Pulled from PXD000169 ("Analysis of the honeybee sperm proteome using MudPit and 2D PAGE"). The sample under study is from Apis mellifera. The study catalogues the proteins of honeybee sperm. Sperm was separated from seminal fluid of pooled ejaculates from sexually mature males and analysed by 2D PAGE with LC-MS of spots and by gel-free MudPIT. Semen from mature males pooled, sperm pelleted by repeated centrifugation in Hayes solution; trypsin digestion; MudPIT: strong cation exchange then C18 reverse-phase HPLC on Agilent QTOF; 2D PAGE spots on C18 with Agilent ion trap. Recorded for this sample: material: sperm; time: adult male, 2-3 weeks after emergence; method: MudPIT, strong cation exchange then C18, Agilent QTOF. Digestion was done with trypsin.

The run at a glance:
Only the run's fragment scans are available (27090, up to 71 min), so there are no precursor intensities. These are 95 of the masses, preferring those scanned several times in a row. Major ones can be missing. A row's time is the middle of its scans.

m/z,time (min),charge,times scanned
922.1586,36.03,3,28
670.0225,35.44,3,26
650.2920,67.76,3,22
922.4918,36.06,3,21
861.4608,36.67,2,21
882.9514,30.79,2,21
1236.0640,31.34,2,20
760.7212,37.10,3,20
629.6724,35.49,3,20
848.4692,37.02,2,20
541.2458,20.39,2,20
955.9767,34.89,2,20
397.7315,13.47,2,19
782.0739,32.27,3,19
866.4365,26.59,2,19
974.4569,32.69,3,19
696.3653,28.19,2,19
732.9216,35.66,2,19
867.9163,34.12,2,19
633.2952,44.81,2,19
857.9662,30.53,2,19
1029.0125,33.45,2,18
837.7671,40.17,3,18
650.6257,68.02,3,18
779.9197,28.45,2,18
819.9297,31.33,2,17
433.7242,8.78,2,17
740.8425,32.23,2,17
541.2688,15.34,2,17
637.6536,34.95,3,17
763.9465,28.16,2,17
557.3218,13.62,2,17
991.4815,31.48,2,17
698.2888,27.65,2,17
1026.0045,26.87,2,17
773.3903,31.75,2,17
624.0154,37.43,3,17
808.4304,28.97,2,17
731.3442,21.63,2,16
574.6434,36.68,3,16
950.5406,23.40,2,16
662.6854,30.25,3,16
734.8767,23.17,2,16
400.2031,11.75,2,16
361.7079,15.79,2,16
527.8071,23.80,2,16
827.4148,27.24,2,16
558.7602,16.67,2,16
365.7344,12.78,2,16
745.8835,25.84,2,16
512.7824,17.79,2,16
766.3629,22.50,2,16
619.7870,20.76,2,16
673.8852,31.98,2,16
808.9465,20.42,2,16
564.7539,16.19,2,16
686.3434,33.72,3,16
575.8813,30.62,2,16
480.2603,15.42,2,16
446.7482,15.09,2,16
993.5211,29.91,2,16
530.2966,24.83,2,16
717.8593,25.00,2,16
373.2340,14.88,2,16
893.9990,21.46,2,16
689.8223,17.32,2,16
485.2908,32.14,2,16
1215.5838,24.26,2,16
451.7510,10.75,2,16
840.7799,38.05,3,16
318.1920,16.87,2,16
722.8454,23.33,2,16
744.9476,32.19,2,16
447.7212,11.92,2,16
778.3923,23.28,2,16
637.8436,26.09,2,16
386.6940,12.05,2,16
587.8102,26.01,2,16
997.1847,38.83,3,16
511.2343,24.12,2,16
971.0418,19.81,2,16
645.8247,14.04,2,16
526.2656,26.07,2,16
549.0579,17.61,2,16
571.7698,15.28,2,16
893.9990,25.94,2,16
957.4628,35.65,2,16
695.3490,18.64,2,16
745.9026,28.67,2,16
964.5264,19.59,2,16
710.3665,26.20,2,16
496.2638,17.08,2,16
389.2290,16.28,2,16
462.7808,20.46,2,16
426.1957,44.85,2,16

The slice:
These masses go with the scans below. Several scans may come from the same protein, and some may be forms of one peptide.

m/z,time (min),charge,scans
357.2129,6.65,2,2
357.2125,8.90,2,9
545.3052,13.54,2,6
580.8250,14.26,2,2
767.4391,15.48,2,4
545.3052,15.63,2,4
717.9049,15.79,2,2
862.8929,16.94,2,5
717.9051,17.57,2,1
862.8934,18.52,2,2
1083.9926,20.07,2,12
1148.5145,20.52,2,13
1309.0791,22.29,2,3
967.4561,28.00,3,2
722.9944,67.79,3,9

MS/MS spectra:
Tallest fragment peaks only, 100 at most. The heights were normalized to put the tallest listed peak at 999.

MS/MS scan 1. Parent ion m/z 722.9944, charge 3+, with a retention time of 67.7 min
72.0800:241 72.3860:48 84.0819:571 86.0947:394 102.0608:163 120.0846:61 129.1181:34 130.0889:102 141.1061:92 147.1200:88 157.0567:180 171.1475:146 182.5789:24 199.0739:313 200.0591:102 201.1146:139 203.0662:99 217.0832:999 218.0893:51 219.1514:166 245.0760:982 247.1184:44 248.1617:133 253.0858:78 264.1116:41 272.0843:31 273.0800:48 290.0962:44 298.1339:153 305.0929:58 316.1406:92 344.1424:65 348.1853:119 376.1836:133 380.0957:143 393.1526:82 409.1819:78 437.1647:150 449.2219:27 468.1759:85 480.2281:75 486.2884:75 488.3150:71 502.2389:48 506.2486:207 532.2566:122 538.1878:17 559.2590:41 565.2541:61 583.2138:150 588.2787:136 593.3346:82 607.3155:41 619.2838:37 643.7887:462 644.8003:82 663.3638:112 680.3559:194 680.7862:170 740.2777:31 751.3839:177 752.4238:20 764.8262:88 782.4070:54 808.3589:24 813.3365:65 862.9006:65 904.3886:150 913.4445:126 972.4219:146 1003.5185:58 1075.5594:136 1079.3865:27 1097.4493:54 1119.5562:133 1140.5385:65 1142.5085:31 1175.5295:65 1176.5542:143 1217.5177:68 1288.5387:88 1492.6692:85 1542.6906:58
Rank 1: DEVVSSDFIGDDHASIFDAK (prob. 0.99)
Protein: Glyceraldehyde-3-phosphate dehydrogenase (410122, A0A088AHC8)
Labelled peaks: 480.2281 (y4); 593.3346 (y5); 680.3559 (y6); 751.3839 (y7); 1003.5185 (y9); 502.2389 (y9^2); 1175.5295 (y11); 588.2787 (y11^2); 644.8003 (y12^2); 862.9006 (y16^2); 245.0760 (b2); 344.1424 (b3); 130.0889 (y1-17); 201.1146 (y2-17); 217.0832 (a2); 316.1406 (a3); 272.0843 (internal SSD-18); 290.0962 (internal SSD); 348.1853 (internal SIF); 376.1836 (internal DFI); 437.1647 (internal SSDF); 72.0800 (imm V); 84.0819 (imm K-17); 86.0947 (imm L/I); 218.0893 (a2 M+1)

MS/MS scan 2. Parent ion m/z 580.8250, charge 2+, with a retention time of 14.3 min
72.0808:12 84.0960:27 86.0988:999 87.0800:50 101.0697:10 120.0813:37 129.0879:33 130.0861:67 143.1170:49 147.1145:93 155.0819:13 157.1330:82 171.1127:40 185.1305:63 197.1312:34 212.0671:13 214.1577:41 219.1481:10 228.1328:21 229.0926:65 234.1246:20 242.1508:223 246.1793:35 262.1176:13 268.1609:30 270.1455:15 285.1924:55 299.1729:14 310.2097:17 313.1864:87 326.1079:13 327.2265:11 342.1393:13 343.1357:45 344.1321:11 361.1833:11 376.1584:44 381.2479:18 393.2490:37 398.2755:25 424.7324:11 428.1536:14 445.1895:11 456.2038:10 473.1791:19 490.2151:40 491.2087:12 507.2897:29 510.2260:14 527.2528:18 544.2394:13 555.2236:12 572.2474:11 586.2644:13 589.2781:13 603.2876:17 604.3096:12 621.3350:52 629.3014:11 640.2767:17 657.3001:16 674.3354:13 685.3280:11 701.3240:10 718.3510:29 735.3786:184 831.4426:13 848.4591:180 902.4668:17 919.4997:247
Rank 1: AGIALNNNFVK (prob. 0.99)
Protein: Glyceraldehyde-3-phosphate dehydrogenase (410122, A0A088AHC8)
Labelled peaks: 147.1145 (y1); 246.1793 (y2); 393.2490 (y3); 507.2897 (y4); 621.3350 (y5); 735.3786 (y6); 848.4591 (y7); 424.7324 (y7^2); 919.4997 (y8); 242.1508 (b3); 313.1864 (b4); 130.0861 (y1-17); 604.3096 (y5-17); 718.3510 (y6-17); 831.4426 (y7-17); 902.4668 (y8-17); 101.0697 (a2); 214.1577 (a3); 285.1924 (a4); 143.1170 (internal GI-28); 157.1330 (internal IA-28); 171.1127 (internal GI); 185.1305 (internal IA); 228.1328 (internal LN); 229.0926 (internal NN); 234.1246 (internal NF-28); 262.1176 (internal NF); 299.1729 (internal ALN); 343.1357 (internal NNN); 361.1833 (internal NFV); 376.1584 (internal NNF); 72.0808 (imm V); 86.0988 (imm L/I); 120.0813 (imm F)

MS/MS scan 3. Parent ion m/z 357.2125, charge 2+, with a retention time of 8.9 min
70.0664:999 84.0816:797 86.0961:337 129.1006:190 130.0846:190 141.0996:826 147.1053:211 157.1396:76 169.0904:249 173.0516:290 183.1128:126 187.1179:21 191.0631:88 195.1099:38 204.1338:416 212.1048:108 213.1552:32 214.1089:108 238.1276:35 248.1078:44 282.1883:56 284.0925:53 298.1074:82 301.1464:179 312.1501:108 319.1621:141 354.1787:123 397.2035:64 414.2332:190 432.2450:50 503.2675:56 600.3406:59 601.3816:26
Rank 1: IPALDGK (prob. 0.99)
Protein: Glyceraldehyde-3-phosphate dehydrogenase (410122, A0A088AHC8)
Labelled peaks: 204.1338 (y2); 319.1621 (y3); 432.2450 (y4); 503.2675 (y5); 600.3406 (y6); 282.1883 (b3); 129.1006 (y1-18); 130.0846 (y1-17); 301.1464 (y3-18); 414.2332 (y4-18); 397.2035 (internal PALD); 70.0664 (imm P); 84.0816 (imm K-17); 86.0961 (imm L/I)

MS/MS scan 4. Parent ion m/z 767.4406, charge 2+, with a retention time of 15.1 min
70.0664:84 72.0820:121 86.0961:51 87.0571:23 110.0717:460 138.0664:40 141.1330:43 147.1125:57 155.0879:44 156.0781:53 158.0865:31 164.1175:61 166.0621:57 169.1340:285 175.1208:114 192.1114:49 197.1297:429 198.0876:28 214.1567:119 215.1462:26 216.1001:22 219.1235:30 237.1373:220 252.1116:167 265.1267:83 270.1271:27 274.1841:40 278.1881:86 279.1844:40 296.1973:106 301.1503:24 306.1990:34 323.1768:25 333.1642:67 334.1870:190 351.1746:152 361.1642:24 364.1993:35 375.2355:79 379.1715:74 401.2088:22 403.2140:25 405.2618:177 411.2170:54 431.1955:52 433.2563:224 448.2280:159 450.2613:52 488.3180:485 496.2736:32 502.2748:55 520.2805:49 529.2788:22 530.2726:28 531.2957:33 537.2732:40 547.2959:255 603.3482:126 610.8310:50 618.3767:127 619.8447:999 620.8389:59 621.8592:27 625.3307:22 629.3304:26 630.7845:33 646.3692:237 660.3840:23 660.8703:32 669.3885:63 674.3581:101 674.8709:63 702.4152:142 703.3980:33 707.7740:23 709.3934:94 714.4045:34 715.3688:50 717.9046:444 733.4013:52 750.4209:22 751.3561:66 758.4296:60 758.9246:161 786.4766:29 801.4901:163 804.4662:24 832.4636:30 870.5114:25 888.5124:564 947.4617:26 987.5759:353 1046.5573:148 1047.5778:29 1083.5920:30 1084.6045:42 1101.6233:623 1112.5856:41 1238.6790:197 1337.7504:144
Rank 1: VPVHNVSVVDLTVR (prob. 0.99)
Protein: Glyceraldehyde-3-phosphate dehydrogenase (410122, A0A088AHC8)
Labelled peaks: 175.1208 (y1); 274.1841 (y2); 375.2355 (y3); 488.3180 (y4); 603.3482 (y5); 702.4152 (y6); 801.4901 (y7); 888.5124 (y8); 987.5759 (y9); 1101.6233 (y10); 1238.6790 (y11); 619.8447 (y11^2); 1337.7504 (y12); 669.3885 (y12^2); 717.9046 (y13^2); 197.1297 (b2); 296.1973 (b3); 433.2563 (b4); 547.2959 (b5); 646.3692 (b6); 733.4013 (b7); 832.4636 (b8); 1046.5573 (b10); 870.5114 (y8-18); 1083.5920 (y10-18); 1084.6045 (y10-17); 610.8310 (y11-18^2); 660.3840 (y12-18^2); 660.8703 (y12-17^2); 709.3934 (y13-17^2); 278.1881 (b3-18); 529.2788 (b5-18); 530.2726 (b5-17); 629.3304 (b6-17); 169.1340 (a2); 405.2618 (a4); 618.3767 (a6); 804.4662 (a8); 758.4296 (p-18^2); 758.9246 (p-17^2); 237.1373 (internal VH); 252.1116 (internal HN); 301.1503 (internal NVS); 334.1870 (internal PVH); 351.1746 (internal VHN); 401.2088 (internal SVVD); 448.2280 (internal PVHN); 70.0664 (imm P); 72.0820 (imm V); 86.0961 (imm L/I); 87.0571 (imm N); 110.0717 (imm H); 1047.5778 (b10 M+1)

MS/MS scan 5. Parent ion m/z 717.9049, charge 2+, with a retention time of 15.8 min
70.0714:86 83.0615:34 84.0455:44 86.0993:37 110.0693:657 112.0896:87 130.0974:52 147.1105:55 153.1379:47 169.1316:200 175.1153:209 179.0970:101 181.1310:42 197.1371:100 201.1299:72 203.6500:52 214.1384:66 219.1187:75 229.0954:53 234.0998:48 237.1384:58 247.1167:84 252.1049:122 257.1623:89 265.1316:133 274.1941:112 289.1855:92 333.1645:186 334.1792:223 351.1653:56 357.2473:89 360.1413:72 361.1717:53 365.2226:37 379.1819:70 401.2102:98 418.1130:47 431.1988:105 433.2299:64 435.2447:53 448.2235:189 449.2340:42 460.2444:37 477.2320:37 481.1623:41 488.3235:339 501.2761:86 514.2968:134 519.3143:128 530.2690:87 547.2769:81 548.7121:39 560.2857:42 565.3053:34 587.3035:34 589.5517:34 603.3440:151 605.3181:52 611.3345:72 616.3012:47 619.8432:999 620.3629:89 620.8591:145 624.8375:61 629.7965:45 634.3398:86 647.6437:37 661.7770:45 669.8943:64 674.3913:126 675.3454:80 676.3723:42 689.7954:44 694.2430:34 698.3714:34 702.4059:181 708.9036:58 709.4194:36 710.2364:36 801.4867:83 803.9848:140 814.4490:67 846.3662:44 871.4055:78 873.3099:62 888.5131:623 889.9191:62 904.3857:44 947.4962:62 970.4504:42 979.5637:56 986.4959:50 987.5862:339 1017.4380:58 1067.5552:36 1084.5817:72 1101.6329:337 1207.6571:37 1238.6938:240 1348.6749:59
Relative to scan 4, this peptide measures about 99.07 Da lighter. Recurring here: scan 4's y5, y6, y7, y8, y9, y10, y11 and y11^2. Shifted by that mass: that scan's b4 to 334.1792 (b3 here), b5 to 448.2235 (b4 here), b7 to 634.3398 (b6 here), b10 to 947.4962 (b9 here).
Rank 1: PVHNVSVVDLTVR (prob. 0.99)
Protein: Glyceraldehyde-3-phosphate dehydrogenase (410122, A0A088AHC8)
Labelled peaks: 175.1153 (y1); 274.1941 (y2); 488.3235 (y4); 603.3440 (y5); 702.4059 (y6); 801.4867 (y7); 888.5131 (y8); 987.5862 (y9); 1101.6329 (y10); 1238.6938 (y11); 619.8432 (y11^2); 334.1792 (b3); 448.2235 (b4); 547.2769 (b5); 634.3398 (b6); 947.4962 (b9); 257.1623 (y2-17); 1084.5817 (y10-17); 611.3345 (y11-17^2); 431.1988 (b4-17); 530.2690 (b5-17); 616.3012 (b6-18); 814.4490 (b8-18); 169.1316 (a2); 708.9036 (p-18^2); 709.4194 (p-17^2); 237.1384 (internal VH); 252.1049 (internal HN); 86.0993 (imm L/I); 110.0693 (imm H); 112.0896 (imm R-17); 449.2340 (b4 M+1)

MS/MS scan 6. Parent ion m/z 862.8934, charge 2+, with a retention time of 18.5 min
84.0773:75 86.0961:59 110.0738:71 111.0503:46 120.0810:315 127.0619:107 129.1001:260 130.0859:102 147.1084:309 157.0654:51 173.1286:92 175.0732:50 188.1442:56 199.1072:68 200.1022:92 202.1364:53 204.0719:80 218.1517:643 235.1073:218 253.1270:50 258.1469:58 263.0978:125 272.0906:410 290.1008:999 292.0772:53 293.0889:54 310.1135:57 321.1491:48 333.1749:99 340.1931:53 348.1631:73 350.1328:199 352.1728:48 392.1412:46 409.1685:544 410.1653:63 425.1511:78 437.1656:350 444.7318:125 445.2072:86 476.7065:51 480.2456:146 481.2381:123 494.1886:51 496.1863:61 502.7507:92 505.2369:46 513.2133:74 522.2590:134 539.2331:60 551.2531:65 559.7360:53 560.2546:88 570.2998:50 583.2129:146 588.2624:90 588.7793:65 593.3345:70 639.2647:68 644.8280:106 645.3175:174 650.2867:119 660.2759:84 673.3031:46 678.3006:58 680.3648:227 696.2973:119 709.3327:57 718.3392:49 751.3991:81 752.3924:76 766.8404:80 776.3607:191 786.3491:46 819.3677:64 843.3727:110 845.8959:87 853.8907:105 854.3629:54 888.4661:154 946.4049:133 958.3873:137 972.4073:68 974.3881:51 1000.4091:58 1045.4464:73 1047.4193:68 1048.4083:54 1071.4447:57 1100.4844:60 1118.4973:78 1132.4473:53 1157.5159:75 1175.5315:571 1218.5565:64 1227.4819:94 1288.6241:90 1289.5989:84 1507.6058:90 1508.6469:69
Against scan 1, the neutral mass is about 442.19 Da lighter. The peaks in common include scan 1's y5, y6, y7 and y11.
Rank 1: SSDFIGDDHASIFDAK (prob. 0.99)
Protein: Glyceraldehyde-3-phosphate dehydrogenase (410122, A0A088AHC8)
Labelled peaks: 147.1084 (y1); 218.1517 (y2); 333.1749 (y3); 480.2456 (y4); 593.3345 (y5); 680.3648 (y6); 751.3991 (y7); 888.4661 (y8); 444.7318 (y8^2); 1118.4973 (y10); 1175.5315 (y11); 588.2624 (y11^2); 1288.6241 (y12); 644.8280 (y12^2); 718.3392 (y13^2); 819.3677 (y15^2); 175.0732 (b2); 290.1008 (b3); 437.1656 (b4); 974.3881 (b9); 1045.4464 (b10); 1132.4473 (b11); 1507.6058 (b14); 129.1001 (y1-18); 130.0859 (y1-17); 1100.4844 (y10-18); 551.2531 (y10-17^2); 1157.5159 (y11-18); 709.3327 (y13-18^2); 766.8404 (y14-18^2); 157.0654 (b2-18); 272.0906 (b3-18); 1227.4819 (b12-18); 409.1685 (a4); 853.8907 (p-18^2); 854.3629 (p-17^2); 235.1073 (internal DF-28); 263.0978 (internal DF); 350.1328 (internal SDF); 86.0961 (imm L/I); 110.0738 (imm H); 120.0810 (imm F); 410.1653 (a4 M+1); 752.3924 (y7 M+1)

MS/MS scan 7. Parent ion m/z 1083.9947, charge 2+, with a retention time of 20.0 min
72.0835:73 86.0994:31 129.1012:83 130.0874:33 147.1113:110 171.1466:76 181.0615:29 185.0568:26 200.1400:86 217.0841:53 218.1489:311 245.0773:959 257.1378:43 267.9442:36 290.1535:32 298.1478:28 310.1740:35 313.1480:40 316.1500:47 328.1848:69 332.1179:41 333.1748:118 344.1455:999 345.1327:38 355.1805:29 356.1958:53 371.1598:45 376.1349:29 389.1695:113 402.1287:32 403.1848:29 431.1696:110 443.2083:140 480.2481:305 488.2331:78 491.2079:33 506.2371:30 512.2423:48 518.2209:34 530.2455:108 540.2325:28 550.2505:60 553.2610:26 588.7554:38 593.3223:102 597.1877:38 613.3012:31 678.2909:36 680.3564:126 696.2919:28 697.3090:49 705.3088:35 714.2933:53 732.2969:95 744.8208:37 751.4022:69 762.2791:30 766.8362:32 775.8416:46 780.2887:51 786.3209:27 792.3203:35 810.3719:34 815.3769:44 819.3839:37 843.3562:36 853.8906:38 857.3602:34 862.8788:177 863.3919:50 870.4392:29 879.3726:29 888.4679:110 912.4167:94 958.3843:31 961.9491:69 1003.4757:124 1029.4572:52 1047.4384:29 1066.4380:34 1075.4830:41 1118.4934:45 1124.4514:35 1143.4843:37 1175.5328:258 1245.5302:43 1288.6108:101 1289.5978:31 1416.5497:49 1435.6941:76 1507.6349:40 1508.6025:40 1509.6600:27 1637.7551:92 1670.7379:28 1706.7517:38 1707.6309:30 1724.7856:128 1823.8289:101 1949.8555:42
The same neutral mass as scan 1, at another charge, but 48 min earlier. The peaks in common include scan 1's b2, b3, y5, y6 and y11.
Rank 1: DEVVSSDFIGDDHASIFDAK (prob. 0.99)
Protein: Glyceraldehyde-3-phosphate dehydrogenase (410122, A0A088AHC8)
Labelled peaks: 147.1113 (y1); 218.1489 (y2); 333.1748 (y3); 480.2481 (y4); 593.3223 (y5); 680.3564 (y6); 751.4022 (y7); 888.4679 (y8); 1003.4757 (y9); 1118.4934 (y10); 1175.5328 (y11); 1288.6108 (y12); 1435.6941 (y13); 775.8416 (y14^2); 1637.7551 (y15); 819.3839 (y15^2); 1724.7856 (y16); 862.8788 (y16^2); 1823.8289 (y17); 912.4167 (y17^2); 961.9491 (y18^2); 245.0773 (b2); 344.1455 (b3); 443.2083 (b4); 530.2455 (b5); 732.2969 (b7); 879.3726 (b8); 1416.5497 (b13); 1949.8555 (b18); 129.1012 (y1-18); 130.0874 (y1-17); 200.1400 (y2-18); 870.4392 (y8-18); 766.8362 (y14-18^2); 810.3719 (y15-18^2); 1706.7517 (y16-18); 853.8906 (y16-18^2); 512.2423 (b5-18); 714.2933 (b7-18); 217.0841 (a2); 316.1500 (a3); 1075.4830 (p-17^2); 310.1740 (internal EVV-18); 328.1848 (internal EVV); 389.1695 (internal VSSD); 72.0835 (imm V); 863.3919 (y16^2 M+1); 1289.5978 (y12 M+1)

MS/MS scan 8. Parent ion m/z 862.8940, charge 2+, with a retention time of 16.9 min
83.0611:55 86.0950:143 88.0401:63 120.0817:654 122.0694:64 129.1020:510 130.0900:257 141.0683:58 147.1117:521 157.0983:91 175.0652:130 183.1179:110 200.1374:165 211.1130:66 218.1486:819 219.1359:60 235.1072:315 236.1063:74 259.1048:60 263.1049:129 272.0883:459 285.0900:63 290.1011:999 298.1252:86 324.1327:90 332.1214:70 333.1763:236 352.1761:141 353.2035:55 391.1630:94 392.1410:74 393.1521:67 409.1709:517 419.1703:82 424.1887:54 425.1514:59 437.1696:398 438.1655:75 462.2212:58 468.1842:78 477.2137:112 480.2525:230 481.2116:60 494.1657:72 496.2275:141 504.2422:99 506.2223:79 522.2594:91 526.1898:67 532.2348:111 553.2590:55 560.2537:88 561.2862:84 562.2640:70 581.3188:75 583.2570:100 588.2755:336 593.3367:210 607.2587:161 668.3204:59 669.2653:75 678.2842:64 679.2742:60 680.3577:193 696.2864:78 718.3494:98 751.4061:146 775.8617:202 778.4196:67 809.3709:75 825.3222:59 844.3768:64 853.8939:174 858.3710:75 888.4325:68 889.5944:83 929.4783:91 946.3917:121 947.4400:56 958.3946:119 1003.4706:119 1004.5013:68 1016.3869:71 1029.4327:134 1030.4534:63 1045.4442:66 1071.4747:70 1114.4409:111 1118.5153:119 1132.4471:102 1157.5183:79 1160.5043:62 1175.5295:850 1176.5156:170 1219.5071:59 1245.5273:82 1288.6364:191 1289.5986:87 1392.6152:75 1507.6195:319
The same precursor as scan 6, but 2 min earlier. The peaks in common include that scan's y5, y6, y7, y10, y11, y11^2, y12 and y13^2.
Rank 1: SSDFIGDDHASIFDAK (prob. 0.99)
Protein: Glyceraldehyde-3-phosphate dehydrogenase (410122, A0A088AHC8)
Labelled peaks: 147.1117 (y1); 218.1486 (y2); 333.1763 (y3); 480.2525 (y4); 593.3367 (y5); 680.3577 (y6); 751.4061 (y7); 888.4325 (y8); 1003.4706 (y9); 1118.5153 (y10); 1175.5295 (y11); 588.2755 (y11^2); 1288.6364 (y12); 718.3494 (y13^2); 775.8617 (y14^2); 175.0652 (b2); 290.1011 (b3); 437.1696 (b4); 607.2587 (b6); 1045.4442 (b10); 1132.4471 (b11); 1245.5273 (b12); 1392.6152 (b13); 1507.6195 (b14); 129.1020 (y1-18); 130.0900 (y1-17); 200.1374 (y2-18); 462.2212 (y4-18); 1157.5183 (y11-18); 272.0883 (b3-18); 419.1703 (b4-18); 532.2348 (b5-18); 1114.4409 (b11-18); 409.1709 (a4); 853.8939 (p-18^2); 235.1072 (internal DF-28); 263.1049 (internal DF); 324.1327 (internal DHA); 86.0950 (imm L/I); 88.0401 (imm D); 120.0817 (imm F); 236.1063 (internal DF-28 M+1); 438.1655 (b4 M+1); 1176.5156 (y11 M+1)

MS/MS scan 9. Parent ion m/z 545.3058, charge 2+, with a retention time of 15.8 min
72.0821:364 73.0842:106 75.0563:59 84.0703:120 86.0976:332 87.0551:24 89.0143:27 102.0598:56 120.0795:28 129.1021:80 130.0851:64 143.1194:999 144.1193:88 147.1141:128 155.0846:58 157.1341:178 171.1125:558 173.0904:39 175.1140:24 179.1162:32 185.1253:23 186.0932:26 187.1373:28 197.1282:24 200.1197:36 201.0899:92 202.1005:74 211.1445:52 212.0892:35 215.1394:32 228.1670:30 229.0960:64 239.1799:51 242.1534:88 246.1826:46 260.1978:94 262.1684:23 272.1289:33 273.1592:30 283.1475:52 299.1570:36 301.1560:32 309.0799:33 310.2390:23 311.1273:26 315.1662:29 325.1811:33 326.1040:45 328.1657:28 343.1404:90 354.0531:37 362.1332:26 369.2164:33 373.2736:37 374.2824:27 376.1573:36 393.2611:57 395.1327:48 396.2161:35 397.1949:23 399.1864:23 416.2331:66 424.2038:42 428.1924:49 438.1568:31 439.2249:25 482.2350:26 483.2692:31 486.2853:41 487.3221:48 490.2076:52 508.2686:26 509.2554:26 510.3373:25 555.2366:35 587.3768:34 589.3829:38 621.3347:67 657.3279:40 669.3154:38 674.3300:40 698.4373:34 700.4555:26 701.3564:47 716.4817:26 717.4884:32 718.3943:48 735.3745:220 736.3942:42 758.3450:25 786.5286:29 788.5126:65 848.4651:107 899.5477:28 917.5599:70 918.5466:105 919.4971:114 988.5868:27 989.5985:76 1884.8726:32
Compared with scan 2, the neutral mass is about 71.04 Da lighter. The peaks in common include scan 2's y1, y2, y5, y6, y7 and y8. Shifted by that mass: that scan's b3 to 171.1125 (b2 here), b4 to 242.1534 (b3 here).
Rank 1: GIALNNNFVK (prob. 0.99)
Protein: Glyceraldehyde-3-phosphate dehydrogenase (410122, A0A088AHC8)
Labelled peaks: 147.1141 (y1); 246.1826 (y2); 393.2611 (y3); 621.3347 (y5); 735.3745 (y6); 848.4651 (y7); 919.4971 (y8); 171.1125 (b2); 242.1534 (b3); 129.1021 (y1-18); 130.0851 (y1-17); 228.1670 (y2-18); 416.2331 (y7-17^2); 508.2686 (y9-17^2); 143.1194 (a2); 157.1341 (internal IA-28); 185.1253 (internal IA); 229.0960 (internal NN); 343.1404 (internal NNN); 376.1573 (internal NNF); 490.2076 (internal NNNF); 72.0821 (imm V); 86.0976 (imm L/I); 87.0551 (imm N); 120.0795 (imm F)

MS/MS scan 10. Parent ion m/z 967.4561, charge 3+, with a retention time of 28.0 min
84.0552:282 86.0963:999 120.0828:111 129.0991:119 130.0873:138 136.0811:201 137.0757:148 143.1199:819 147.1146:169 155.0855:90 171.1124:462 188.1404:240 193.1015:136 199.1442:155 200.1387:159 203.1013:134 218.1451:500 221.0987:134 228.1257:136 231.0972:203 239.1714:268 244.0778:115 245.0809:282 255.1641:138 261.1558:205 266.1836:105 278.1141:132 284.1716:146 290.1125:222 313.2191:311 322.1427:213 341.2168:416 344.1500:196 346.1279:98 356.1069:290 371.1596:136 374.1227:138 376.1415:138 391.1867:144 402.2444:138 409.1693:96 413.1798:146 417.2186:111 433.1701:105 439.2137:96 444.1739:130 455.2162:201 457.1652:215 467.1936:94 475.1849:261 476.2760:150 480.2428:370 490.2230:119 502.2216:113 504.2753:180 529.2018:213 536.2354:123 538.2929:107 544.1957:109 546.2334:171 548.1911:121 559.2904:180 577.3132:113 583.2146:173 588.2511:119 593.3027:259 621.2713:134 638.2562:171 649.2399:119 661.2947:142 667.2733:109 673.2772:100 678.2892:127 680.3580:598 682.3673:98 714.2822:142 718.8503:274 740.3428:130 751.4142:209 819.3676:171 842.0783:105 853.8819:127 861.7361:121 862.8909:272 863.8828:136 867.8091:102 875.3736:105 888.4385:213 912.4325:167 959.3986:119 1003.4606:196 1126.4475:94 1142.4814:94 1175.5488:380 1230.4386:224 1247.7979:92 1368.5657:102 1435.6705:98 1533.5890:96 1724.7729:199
Relative to scan 7, this peptide measures about 733.37 Da heavier. Shared peaks include scan 7's y7, y9, y11, y13, y15^2, y16, y16^2 and y17^2.
Rank 1: GILGYTEDEVVSSDFIGDDHASIFDAK (prob. 0.99)
Protein: Glyceraldehyde-3-phosphate dehydrogenase (410122, A0A088AHC8)
Labelled peaks: 147.1146 (y1); 218.1451 (y2); 480.2428 (y4); 680.3580 (y6); 751.4142 (y7); 888.4385 (y8); 1003.4606 (y9); 1175.5488 (y11); 588.2511 (y11^2); 1435.6705 (y13); 819.3676 (y15^2); 1724.7729 (y16); 862.8909 (y16^2); 912.4325 (y17^2); 171.1124 (b2); 341.2168 (b4); 504.2753 (b5); 129.0991 (y1-18); 130.0873 (y1-17); 200.1387 (y2-18); 853.8819 (y16-18^2); 266.1836 (b3-18); 1368.5657 (b26-18^2); 143.1199 (a2); 313.2191 (a4); 322.1427 (internal GYT); 346.1279 (internal TED); 356.1069 (internal EDE-18); 374.1227 (internal EDE); 86.0963 (imm L/I); 120.0828 (imm F)

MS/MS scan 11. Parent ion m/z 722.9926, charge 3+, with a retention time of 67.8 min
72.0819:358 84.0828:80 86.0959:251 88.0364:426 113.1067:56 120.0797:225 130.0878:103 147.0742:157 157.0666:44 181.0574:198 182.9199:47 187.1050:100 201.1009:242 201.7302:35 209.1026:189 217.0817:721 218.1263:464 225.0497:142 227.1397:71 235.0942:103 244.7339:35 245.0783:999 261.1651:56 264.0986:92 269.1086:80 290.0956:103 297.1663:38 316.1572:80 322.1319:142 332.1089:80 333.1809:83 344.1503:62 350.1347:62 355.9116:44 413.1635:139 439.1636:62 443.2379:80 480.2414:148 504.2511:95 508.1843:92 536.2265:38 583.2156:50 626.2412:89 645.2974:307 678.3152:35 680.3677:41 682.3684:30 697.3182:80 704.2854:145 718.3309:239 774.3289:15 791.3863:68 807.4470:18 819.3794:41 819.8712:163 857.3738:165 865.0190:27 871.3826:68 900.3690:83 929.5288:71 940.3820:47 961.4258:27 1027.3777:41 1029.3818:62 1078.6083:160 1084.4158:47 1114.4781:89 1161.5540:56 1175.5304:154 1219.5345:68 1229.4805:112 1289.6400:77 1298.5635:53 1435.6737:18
The same precursor as scan 1 and at about the same time. Recurring here: scan 1's b2, b3, y6 and y11.
Rank 1: DEVVSSDFIGDDHASIFDAK (prob. 0.85)
Protein: Glyceraldehyde-3-phosphate dehydrogenase (410122, A0A088AHC8)
Labelled peaks: 333.1809 (y3); 480.2414 (y4); 297.1663 (y5^2); 680.3677 (y6); 1175.5304 (y11); 1435.6737 (y13); 718.3309 (y13^2); 819.3794 (y15^2); 245.0783 (b2); 344.1503 (b3); 130.0878 (y1-17); 88.0364 (a1); 217.0817 (a2); 316.1572 (a3); 187.1050 (internal VS); 209.1026 (internal HA); 261.1651 (internal FI); 290.0956 (internal SSD); 350.1347 (internal SDF); 439.1636 (internal DDHA); 72.0819 (imm V); 84.0828 (imm K-17); 86.0959 (imm L/I); 120.0797 (imm F)

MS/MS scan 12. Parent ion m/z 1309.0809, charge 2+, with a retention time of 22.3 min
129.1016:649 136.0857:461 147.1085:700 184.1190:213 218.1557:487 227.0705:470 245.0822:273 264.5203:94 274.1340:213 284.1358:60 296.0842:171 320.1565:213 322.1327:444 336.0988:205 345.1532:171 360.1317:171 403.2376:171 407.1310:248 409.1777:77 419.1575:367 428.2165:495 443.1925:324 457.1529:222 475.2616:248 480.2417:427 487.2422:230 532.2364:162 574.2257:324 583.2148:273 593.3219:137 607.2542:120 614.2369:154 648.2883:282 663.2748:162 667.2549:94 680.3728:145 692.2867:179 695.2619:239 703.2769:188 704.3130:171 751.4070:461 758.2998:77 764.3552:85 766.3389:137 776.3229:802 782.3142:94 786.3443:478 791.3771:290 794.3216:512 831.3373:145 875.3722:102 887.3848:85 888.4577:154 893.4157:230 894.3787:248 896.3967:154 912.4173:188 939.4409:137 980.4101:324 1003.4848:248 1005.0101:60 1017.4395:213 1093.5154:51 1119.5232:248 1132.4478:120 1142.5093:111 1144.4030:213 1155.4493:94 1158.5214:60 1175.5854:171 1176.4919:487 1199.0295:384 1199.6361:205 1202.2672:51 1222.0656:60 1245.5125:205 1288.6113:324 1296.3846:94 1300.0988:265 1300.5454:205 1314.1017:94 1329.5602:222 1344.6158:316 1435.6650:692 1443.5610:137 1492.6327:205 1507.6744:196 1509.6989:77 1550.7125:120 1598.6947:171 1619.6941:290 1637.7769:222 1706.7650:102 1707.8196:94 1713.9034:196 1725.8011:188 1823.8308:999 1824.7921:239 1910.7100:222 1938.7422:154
Compared with scan 10, this peptide measures about 283.20 Da lighter. Shared peaks include scan 10's y4, y6, y7, y8, y13 and y17^2.
Rank 1: GYTEDEVVSSDFIGDDHASIFDAK (prob. 0.99)
Protein: Glyceraldehyde-3-phosphate dehydrogenase (410122, A0A088AHC8)
Labelled peaks: 147.1085 (y1); 218.1557 (y2); 480.2417 (y4); 593.3219 (y5); 680.3728 (y6); 751.4070 (y7); 888.4577 (y8); 1003.4848 (y9); 1288.6113 (y12); 1435.6650 (y13); 1550.7125 (y14); 1637.7769 (y15); 1823.8308 (y17); 912.4173 (y17^2); 1199.0295 (y22^2); 322.1327 (b3); 695.2619 (b6); 794.3216 (b7); 893.4157 (b8); 980.4101 (b9); 1329.5602 (b12); 129.1016 (y1-18); 1158.5214 (y11-17); 1619.6941 (y15-18); 1706.7650 (y16-18); 1017.4395 (y19-18^2); 776.3229 (b7-18); 875.3722 (b8-18); 667.2549 (a6); 1300.0988 (p-18^2); 1300.5454 (p-17^2)

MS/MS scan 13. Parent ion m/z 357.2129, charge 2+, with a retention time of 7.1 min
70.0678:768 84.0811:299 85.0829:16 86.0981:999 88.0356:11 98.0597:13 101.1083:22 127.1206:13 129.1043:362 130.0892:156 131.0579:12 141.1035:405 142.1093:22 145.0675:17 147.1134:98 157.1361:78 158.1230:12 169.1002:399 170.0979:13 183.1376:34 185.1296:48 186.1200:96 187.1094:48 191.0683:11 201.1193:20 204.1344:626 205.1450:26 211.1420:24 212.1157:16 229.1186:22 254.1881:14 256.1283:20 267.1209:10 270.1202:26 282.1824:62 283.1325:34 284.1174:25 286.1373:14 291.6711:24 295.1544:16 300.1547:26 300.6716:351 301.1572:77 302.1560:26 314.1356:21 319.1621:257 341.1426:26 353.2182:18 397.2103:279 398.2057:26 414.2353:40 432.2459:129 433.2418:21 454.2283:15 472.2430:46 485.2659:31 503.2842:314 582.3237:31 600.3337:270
The same precursor as scan 3, but 2 min earlier. The peaks in common include that scan's b3, y2, y3, y4 and y6.
Rank 1: IPALDGK (prob. 0.99)
Protein: Glyceraldehyde-3-phosphate dehydrogenase (410122, A0A088AHC8)
Labelled peaks: 147.1134 (y1); 204.1344 (y2); 319.1621 (y3); 432.2459 (y4); 503.2842 (y5); 600.3337 (y6); 300.6716 (y6^2); 211.1420 (b2); 282.1824 (b3); 129.1043 (y1-18); 130.0892 (y1-17); 186.1200 (y2-18); 187.1094 (y2-17); 414.2353 (y4-18); 485.2659 (y5-18); 582.3237 (y6-18); 291.6711 (y6-18^2); 254.1881 (a3); 141.1035 (internal PA-28); 157.1361 (internal AL-28); 169.1002 (internal PA); 185.1296 (internal AL); 201.1193 (internal LD-28); 229.1186 (internal LD); 286.1373 (internal LDG); 300.1547 (internal ALD); 397.2103 (internal PALD); 454.2283 (internal PALDG); 84.0811 (imm K-17); 86.0981 (imm L/I); 101.1083 (imm K); 85.0829 (imm K-17 M+1); 142.1093 (internal PA-28 M+1); 433.2418 (y4 M+1)

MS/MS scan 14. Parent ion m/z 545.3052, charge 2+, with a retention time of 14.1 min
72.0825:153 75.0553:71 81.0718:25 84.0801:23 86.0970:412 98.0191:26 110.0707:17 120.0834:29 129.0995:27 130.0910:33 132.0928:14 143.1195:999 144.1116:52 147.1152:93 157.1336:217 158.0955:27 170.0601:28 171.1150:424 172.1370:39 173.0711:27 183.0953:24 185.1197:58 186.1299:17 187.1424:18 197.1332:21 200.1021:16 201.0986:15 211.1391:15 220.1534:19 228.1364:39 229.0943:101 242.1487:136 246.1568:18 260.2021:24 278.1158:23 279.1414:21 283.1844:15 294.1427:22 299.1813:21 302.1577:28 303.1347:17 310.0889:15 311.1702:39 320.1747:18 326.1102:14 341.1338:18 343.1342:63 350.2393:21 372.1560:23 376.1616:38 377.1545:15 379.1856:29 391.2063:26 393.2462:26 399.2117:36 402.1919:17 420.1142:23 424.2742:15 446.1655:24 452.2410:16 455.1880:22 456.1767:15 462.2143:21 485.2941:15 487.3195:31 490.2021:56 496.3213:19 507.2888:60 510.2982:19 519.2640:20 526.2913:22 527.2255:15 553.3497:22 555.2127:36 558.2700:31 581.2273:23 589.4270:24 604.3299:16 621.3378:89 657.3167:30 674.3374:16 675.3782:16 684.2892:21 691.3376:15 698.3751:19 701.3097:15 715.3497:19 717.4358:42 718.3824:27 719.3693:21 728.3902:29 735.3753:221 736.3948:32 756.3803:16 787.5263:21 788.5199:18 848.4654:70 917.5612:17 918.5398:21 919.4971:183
The same precursor as scan 9, but 2 min earlier. Shared peaks include scan 9's b2, b3, y1, y5, y6, y7 and y8.
Rank 1: GIALNNNFVK (prob. 0.99)
Protein: Glyceraldehyde-3-phosphate dehydrogenase (410122, A0A088AHC8)
Labelled peaks: 147.1152 (y1); 393.2462 (y3); 507.2888 (y4); 621.3378 (y5); 311.1702 (y5^2); 735.3753 (y6); 848.4654 (y7); 919.4971 (y8); 171.1150 (b2); 242.1487 (b3); 129.0995 (y1-18); 130.0910 (y1-17); 452.2410 (b5-17); 143.1195 (a2); 201.0986 (internal NN-28); 228.1364 (internal LN); 229.0943 (internal NN); 343.1342 (internal NNN); 376.1616 (internal NNF); 490.2021 (internal NNNF); 72.0825 (imm V); 84.0801 (imm K-17); 86.0970 (imm L/I); 120.0834 (imm F)

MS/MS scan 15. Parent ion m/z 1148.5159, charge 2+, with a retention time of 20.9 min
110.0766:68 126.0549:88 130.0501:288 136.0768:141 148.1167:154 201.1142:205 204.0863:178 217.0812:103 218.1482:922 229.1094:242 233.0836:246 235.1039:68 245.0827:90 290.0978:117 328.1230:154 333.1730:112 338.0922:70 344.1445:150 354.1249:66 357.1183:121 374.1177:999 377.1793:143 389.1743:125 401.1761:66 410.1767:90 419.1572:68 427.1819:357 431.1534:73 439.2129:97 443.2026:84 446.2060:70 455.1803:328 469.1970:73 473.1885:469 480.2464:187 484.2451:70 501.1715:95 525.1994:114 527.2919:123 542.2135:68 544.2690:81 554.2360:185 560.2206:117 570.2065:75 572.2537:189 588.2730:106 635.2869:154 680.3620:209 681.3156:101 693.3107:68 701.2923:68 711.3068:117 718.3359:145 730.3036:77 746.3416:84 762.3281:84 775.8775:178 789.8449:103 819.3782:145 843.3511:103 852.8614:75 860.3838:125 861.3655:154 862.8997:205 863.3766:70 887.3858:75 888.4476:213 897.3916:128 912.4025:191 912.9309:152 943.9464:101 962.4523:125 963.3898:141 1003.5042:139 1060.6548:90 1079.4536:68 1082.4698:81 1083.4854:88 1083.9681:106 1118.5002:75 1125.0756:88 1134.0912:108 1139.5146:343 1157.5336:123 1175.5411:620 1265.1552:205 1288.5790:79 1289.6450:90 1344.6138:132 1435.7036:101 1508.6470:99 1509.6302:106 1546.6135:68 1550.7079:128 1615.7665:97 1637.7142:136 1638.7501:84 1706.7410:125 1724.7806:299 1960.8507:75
Against scan 7, this peptide measures about 129.04 Da heavier. Shared peaks include scan 7's y6, y8, y10, y11, y13, y15^2, y16 and y17^2. Shifted by that mass: scan 7's b2 to 374.1177 (b3 here), b3 to 473.1885 (b4 here), b4 to 572.2537 (b5 here).
Rank 1: EDEVVSSDFIGDDHASIFDAK (prob. 0.99)
Protein: Glyceraldehyde-3-phosphate dehydrogenase (410122, A0A088AHC8)
Labelled peaks: 218.1482 (y2); 333.1730 (y3); 480.2464 (y4); 680.3620 (y6); 888.4476 (y8); 1003.5042 (y9); 1118.5002 (y10); 1175.5411 (y11); 588.2730 (y11^2); 1288.5790 (y12); 1435.7036 (y13); 718.3359 (y13^2); 1550.7079 (y14); 775.8775 (y14^2); 1637.7142 (y15); 819.3782 (y15^2); 1724.7806 (y16); 862.8997 (y16^2); 912.4025 (y17^2); 1083.9681 (y20^2); 245.0827 (b2); 374.1177 (b3); 473.1885 (b4); 572.2537 (b5); 746.3416 (b7); 861.3655 (b8); 1157.5336 (y11-18); 1706.7410 (y16-18); 455.1803 (b4-18); 554.2360 (b5-18); 843.3511 (b8-18); 217.0812 (a2); 544.2690 (a5); 1139.5146 (p-18^2); 290.0978 (internal SSD); 344.1445 (internal DEV)

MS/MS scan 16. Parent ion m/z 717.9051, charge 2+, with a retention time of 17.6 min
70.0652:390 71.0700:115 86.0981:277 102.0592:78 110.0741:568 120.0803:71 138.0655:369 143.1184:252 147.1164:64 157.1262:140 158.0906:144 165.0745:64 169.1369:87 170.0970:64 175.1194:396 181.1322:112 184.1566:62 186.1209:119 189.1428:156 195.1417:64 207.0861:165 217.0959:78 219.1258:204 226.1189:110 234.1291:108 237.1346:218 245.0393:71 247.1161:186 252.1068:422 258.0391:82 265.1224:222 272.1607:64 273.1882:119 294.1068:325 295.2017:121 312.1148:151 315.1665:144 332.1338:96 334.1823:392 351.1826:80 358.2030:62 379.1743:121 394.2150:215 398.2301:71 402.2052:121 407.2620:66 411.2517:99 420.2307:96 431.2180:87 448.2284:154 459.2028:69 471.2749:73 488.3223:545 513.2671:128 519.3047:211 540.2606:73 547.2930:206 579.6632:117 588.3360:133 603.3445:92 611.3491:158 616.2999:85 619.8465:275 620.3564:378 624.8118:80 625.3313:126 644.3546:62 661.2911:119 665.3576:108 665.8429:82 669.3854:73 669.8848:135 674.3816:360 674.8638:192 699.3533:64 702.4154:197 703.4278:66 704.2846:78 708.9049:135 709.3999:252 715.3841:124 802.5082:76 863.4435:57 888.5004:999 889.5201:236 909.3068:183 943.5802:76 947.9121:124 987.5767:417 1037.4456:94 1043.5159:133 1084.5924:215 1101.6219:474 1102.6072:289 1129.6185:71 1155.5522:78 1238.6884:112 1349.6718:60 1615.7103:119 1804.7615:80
The same precursor as scan 5, but 2 min later. Recurring here: scan 5's y4, y5, y6, y8, y9, y10, y11 and y11^2.
Rank 1: PVHNVSVVDLTVR (prob. 0.99)
Protein: Glyceraldehyde-3-phosphate dehydrogenase (410122, A0A088AHC8)
Labelled peaks: 175.1194 (y1); 488.3223 (y4); 603.3445 (y5); 702.4154 (y6); 888.5004 (y8); 987.5767 (y9); 1101.6219 (y10); 1238.6884 (y11); 619.8465 (y11^2); 669.3854 (y12^2); 334.1823 (b3); 448.2284 (b4); 547.2930 (b5); 158.0906 (y1-17); 358.2030 (y3-17); 1084.5924 (y10-17); 611.3491 (y11-17^2); 616.2999 (b6-18); 715.3841 (b7-18); 1043.5159 (b10-17); 169.1369 (a2); 420.2307 (a4); 519.3047 (a5); 708.9049 (p-18^2); 709.3999 (p-17^2); 237.1346 (internal VH); 252.1068 (internal HN); 351.1826 (internal VHN); 70.0652 (imm P); 86.0981 (imm L/I); 110.0741 (imm H); 620.3564 (y11^2 M+1); 703.4278 (y6 M+1); 1102.6072 (y10 M+1)

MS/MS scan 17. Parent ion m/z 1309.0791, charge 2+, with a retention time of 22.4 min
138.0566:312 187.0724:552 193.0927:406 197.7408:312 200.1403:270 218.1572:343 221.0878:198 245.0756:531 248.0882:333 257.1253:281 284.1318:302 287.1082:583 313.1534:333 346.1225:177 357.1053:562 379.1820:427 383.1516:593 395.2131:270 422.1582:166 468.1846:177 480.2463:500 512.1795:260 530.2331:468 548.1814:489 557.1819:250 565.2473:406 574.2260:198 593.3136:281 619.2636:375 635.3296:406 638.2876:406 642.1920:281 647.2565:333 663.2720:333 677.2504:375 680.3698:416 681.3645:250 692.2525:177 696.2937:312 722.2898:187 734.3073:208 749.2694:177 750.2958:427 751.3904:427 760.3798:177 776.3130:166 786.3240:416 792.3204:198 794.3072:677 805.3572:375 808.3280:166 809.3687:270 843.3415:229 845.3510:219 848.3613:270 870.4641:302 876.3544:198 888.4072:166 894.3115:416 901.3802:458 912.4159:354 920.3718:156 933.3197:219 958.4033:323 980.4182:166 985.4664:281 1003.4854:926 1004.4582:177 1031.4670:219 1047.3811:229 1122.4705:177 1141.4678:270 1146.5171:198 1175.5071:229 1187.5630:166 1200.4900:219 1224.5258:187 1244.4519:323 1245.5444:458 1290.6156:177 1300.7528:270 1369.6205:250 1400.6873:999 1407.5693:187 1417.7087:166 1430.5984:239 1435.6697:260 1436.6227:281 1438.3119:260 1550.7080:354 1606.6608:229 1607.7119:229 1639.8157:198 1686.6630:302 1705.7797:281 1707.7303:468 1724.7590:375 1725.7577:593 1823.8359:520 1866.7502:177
Same precursor as scan 12 and at about the same time. The peaks in common include that scan's y5, y6, y7, y9, y13, y14, y17 and y17^2.
Rank 1: GYTEDEVVSSDFIGDDHASIFDAK (prob. 0.99)
Protein: Glyceraldehyde-3-phosphate dehydrogenase (410122, A0A088AHC8)
Labelled peaks: 218.1572 (y2); 480.2463 (y4); 593.3136 (y5); 680.3698 (y6); 751.3904 (y7); 1003.4854 (y9); 1175.5071 (y11); 1435.6697 (y13); 1550.7080 (y14); 1724.7590 (y16); 1823.8359 (y17); 912.4159 (y17^2); 221.0878 (b2); 794.3072 (b7); 980.4182 (b9); 1866.7502 (b17); 1200.4900 (b22^2); 200.1403 (y2-18); 870.4641 (y8-18); 985.4664 (y9-18); 1417.7087 (y13-18); 1707.7303 (y16-17); 548.1814 (b5-18); 677.2504 (b6-18); 776.3130 (b7-18); 193.0927 (a2); 346.1225 (internal TED); 681.3645 (y6 M+1); 1725.7577 (y16 M+1)

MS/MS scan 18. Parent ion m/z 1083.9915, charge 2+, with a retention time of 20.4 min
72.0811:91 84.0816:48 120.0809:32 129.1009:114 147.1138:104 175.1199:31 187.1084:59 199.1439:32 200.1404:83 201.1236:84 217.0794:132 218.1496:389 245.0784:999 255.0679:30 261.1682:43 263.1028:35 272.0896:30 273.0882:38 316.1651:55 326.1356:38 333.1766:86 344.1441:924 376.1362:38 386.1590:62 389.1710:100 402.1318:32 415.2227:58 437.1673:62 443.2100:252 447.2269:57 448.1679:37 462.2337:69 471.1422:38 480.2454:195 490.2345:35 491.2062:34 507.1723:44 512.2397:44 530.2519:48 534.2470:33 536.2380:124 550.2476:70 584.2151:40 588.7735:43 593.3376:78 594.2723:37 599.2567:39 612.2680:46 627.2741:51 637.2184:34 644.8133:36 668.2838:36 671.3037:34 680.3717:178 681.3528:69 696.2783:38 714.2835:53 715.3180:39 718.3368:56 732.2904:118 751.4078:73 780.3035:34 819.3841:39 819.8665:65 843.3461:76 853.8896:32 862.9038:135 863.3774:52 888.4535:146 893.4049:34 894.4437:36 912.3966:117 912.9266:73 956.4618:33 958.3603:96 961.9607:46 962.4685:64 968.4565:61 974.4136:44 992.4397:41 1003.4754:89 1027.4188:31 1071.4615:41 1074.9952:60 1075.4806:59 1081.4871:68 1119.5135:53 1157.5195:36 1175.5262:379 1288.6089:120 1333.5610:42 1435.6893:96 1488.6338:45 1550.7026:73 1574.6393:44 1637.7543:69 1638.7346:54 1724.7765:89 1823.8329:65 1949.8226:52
Same precursor as scan 7 and at about the same time. Shared peaks include scan 7's y12, y13, y15, y15^2, y16, y17, y17^2 and y18^2.
Rank 1: DEVVSSDFIGDDHASIFDAK (prob. 0.99)
Protein: Glyceraldehyde-3-phosphate dehydrogenase (410122, A0A088AHC8)
Labelled peaks: 147.1138 (y1); 218.1496 (y2); 333.1766 (y3); 480.2454 (y4); 593.3376 (y5); 680.3717 (y6); 751.4078 (y7); 888.4535 (y8); 1003.4754 (y9); 1175.5262 (y11); 1288.6089 (y12); 644.8133 (y12^2); 1435.6893 (y13); 718.3368 (y13^2); 1550.7026 (y14); 1637.7543 (y15); 819.3841 (y15^2); 1724.7765 (y16); 862.9038 (y16^2); 1823.8329 (y17); 912.3966 (y17^2); 961.9607 (y18^2); 245.0784 (b2); 344.1441 (b3); 443.2100 (b4); 530.2519 (b5); 732.2904 (b7); 992.4397 (b9); 1574.6393 (b15); 1949.8226 (b18); 129.1009 (y1-18); 200.1404 (y2-18); 201.1236 (y2-17); 462.2337 (y4-18); 1157.5195 (y11-18); 853.8896 (y16-18^2); 326.1356 (b3-18); 512.2397 (b5-18); 599.2567 (b6-18); 714.2835 (b7-18); 974.4136 (b9-18); 217.0794 (a2); 415.2227 (a4); 1074.9952 (p-18^2); 1075.4806 (p-17^2); 187.1084 (internal VS); 199.1439 (internal VV); 263.1028 (internal DF); 389.1710 (internal VSSD); 437.1673 (internal SSDF); 447.2269 (internal IFDA); 72.0811 (imm V); 84.0816 (imm K-17); 120.0809 (imm F); 962.4685 (y18^2 M+1); 1638.7346 (y15 M+1)

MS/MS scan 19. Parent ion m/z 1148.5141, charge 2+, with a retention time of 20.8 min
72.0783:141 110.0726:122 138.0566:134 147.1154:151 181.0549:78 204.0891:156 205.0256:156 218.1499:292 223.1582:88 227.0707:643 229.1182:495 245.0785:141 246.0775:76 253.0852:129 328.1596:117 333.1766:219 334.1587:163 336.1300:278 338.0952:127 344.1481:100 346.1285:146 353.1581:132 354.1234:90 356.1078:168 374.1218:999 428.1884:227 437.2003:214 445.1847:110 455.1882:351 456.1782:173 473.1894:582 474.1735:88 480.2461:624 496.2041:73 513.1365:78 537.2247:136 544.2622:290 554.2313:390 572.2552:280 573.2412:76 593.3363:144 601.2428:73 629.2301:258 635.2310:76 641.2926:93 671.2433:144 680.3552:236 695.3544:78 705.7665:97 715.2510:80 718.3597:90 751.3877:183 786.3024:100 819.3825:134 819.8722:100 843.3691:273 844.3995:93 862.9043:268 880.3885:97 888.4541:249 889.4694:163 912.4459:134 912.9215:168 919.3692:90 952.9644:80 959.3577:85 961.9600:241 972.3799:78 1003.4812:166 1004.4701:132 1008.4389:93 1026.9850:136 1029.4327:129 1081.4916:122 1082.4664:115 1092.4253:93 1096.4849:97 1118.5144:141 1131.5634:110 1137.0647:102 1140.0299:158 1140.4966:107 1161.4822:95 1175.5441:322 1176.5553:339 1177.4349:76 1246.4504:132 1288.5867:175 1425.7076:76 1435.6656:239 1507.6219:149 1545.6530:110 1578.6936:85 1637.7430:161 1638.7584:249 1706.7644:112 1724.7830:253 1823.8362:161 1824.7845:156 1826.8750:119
The same precursor as scan 15 and at about the same time. Shared peaks include scan 15's y9, y10, y11, y12, y15, y15^2, y16 and y16^2.
Rank 1: EDEVVSSDFIGDDHASIFDAK (prob. 0.99)
Protein: Glyceraldehyde-3-phosphate dehydrogenase (410122, A0A088AHC8)
Labelled peaks: 147.1154 (y1); 218.1499 (y2); 333.1766 (y3); 480.2461 (y4); 593.3363 (y5); 680.3552 (y6); 751.3877 (y7); 888.4541 (y8); 1003.4812 (y9); 1118.5144 (y10); 1175.5441 (y11); 1288.5867 (y12); 1435.6656 (y13); 718.3597 (y13^2); 1637.7430 (y15); 819.3825 (y15^2); 1724.7830 (y16); 862.9043 (y16^2); 1823.8362 (y17); 912.4459 (y17^2); 961.9600 (y18^2); 245.0785 (b2); 374.1218 (b3); 473.1894 (b4); 572.2552 (b5); 1008.4389 (b9); 1545.6530 (b14); 1706.7644 (y16-18); 952.9644 (y18-18^2); 227.0707 (b2-18); 356.1078 (b3-18); 455.1882 (b4-18); 554.2313 (b5-18); 641.2926 (b6-18); 843.3691 (b8-18); 346.1285 (a3); 544.2622 (a5); 1140.0299 (p-17^2); 229.1182 (internal EV); 344.1481 (internal DEV); 72.0783 (imm V); 110.0726 (imm H); 819.8722 (y15^2 M+1); 889.4694 (y8 M+1); 1004.4701 (y9 M+1); 1176.5553 (y11 M+1); 1638.7584 (y15 M+1)

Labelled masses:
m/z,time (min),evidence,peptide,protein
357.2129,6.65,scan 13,IPALDGK,Glyceraldehyde-3-phosphate dehydrogenase (A0A088AHC8)
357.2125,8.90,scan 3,IPALDGK,Glyceraldehyde-3-phosphate dehydrogenase (A0A088AHC8)
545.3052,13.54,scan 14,GIALNNNFVK,Glyceraldehyde-3-phosphate dehydrogenase (A0A088AHC8)
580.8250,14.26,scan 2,AGIALNNNFVK,Glyceraldehyde-3-phosphate dehydrogenase (A0A088AHC8)
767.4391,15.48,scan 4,VPVHNVSVVDLTVR,Glyceraldehyde-3-phosphate dehydrogenase (A0A088AHC8)
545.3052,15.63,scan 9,GIALNNNFVK,Glyceraldehyde-3-phosphate dehydrogenase (A0A088AHC8)
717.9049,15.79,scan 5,PVHNVSVVDLTVR,Glyceraldehyde-3-phosphate dehydrogenase (A0A088AHC8)
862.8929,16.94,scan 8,SSDFIGDDHASIFDAK,Glyceraldehyde-3-phosphate dehydrogenase (A0A088AHC8)
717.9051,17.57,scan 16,PVHNVSVVDLTVR,Glyceraldehyde-3-phosphate dehydrogenase (A0A088AHC8)
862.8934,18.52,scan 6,SSDFIGDDHASIFDAK,Glyceraldehyde-3-phosphate dehydrogenase (A0A088AHC8)
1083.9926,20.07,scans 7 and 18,DEVVSSDFIGDDHASIFDAK,Glyceraldehyde-3-phosphate dehydrogenase (A0A088AHC8)
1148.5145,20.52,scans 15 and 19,EDEVVSSDFIGDDHASIFDAK,Glyceraldehyde-3-phosphate dehydrogenase (A0A088AHC8)
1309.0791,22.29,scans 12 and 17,GYTEDEVVSSDFIGDDHASIFDAK,Glyceraldehyde-3-phosphate dehydrogenase (A0A088AHC8)
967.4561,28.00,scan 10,GILGYTEDEVVSSDFIGDDHASIFDAK,Glyceraldehyde-3-phosphate dehydrogenase (A0A088AHC8)
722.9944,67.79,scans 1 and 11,DEVVSSDFIGDDHASIFDAK,Glyceraldehyde-3-phosphate dehydrogenase (A0A088AHC8)

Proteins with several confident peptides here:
- Scans 1, 2, 3, 4, 5, 6, 7, 8, 9, 10, 11, 12, 13, 14, 15, 16, 17, 18 and 19: 10 peptides of Glyceraldehyde-3-phosphate dehydrogenase (410122, A0A088AHC8). These scans cover residues 218-224, 232-245 and 269-306 of its 333 residues.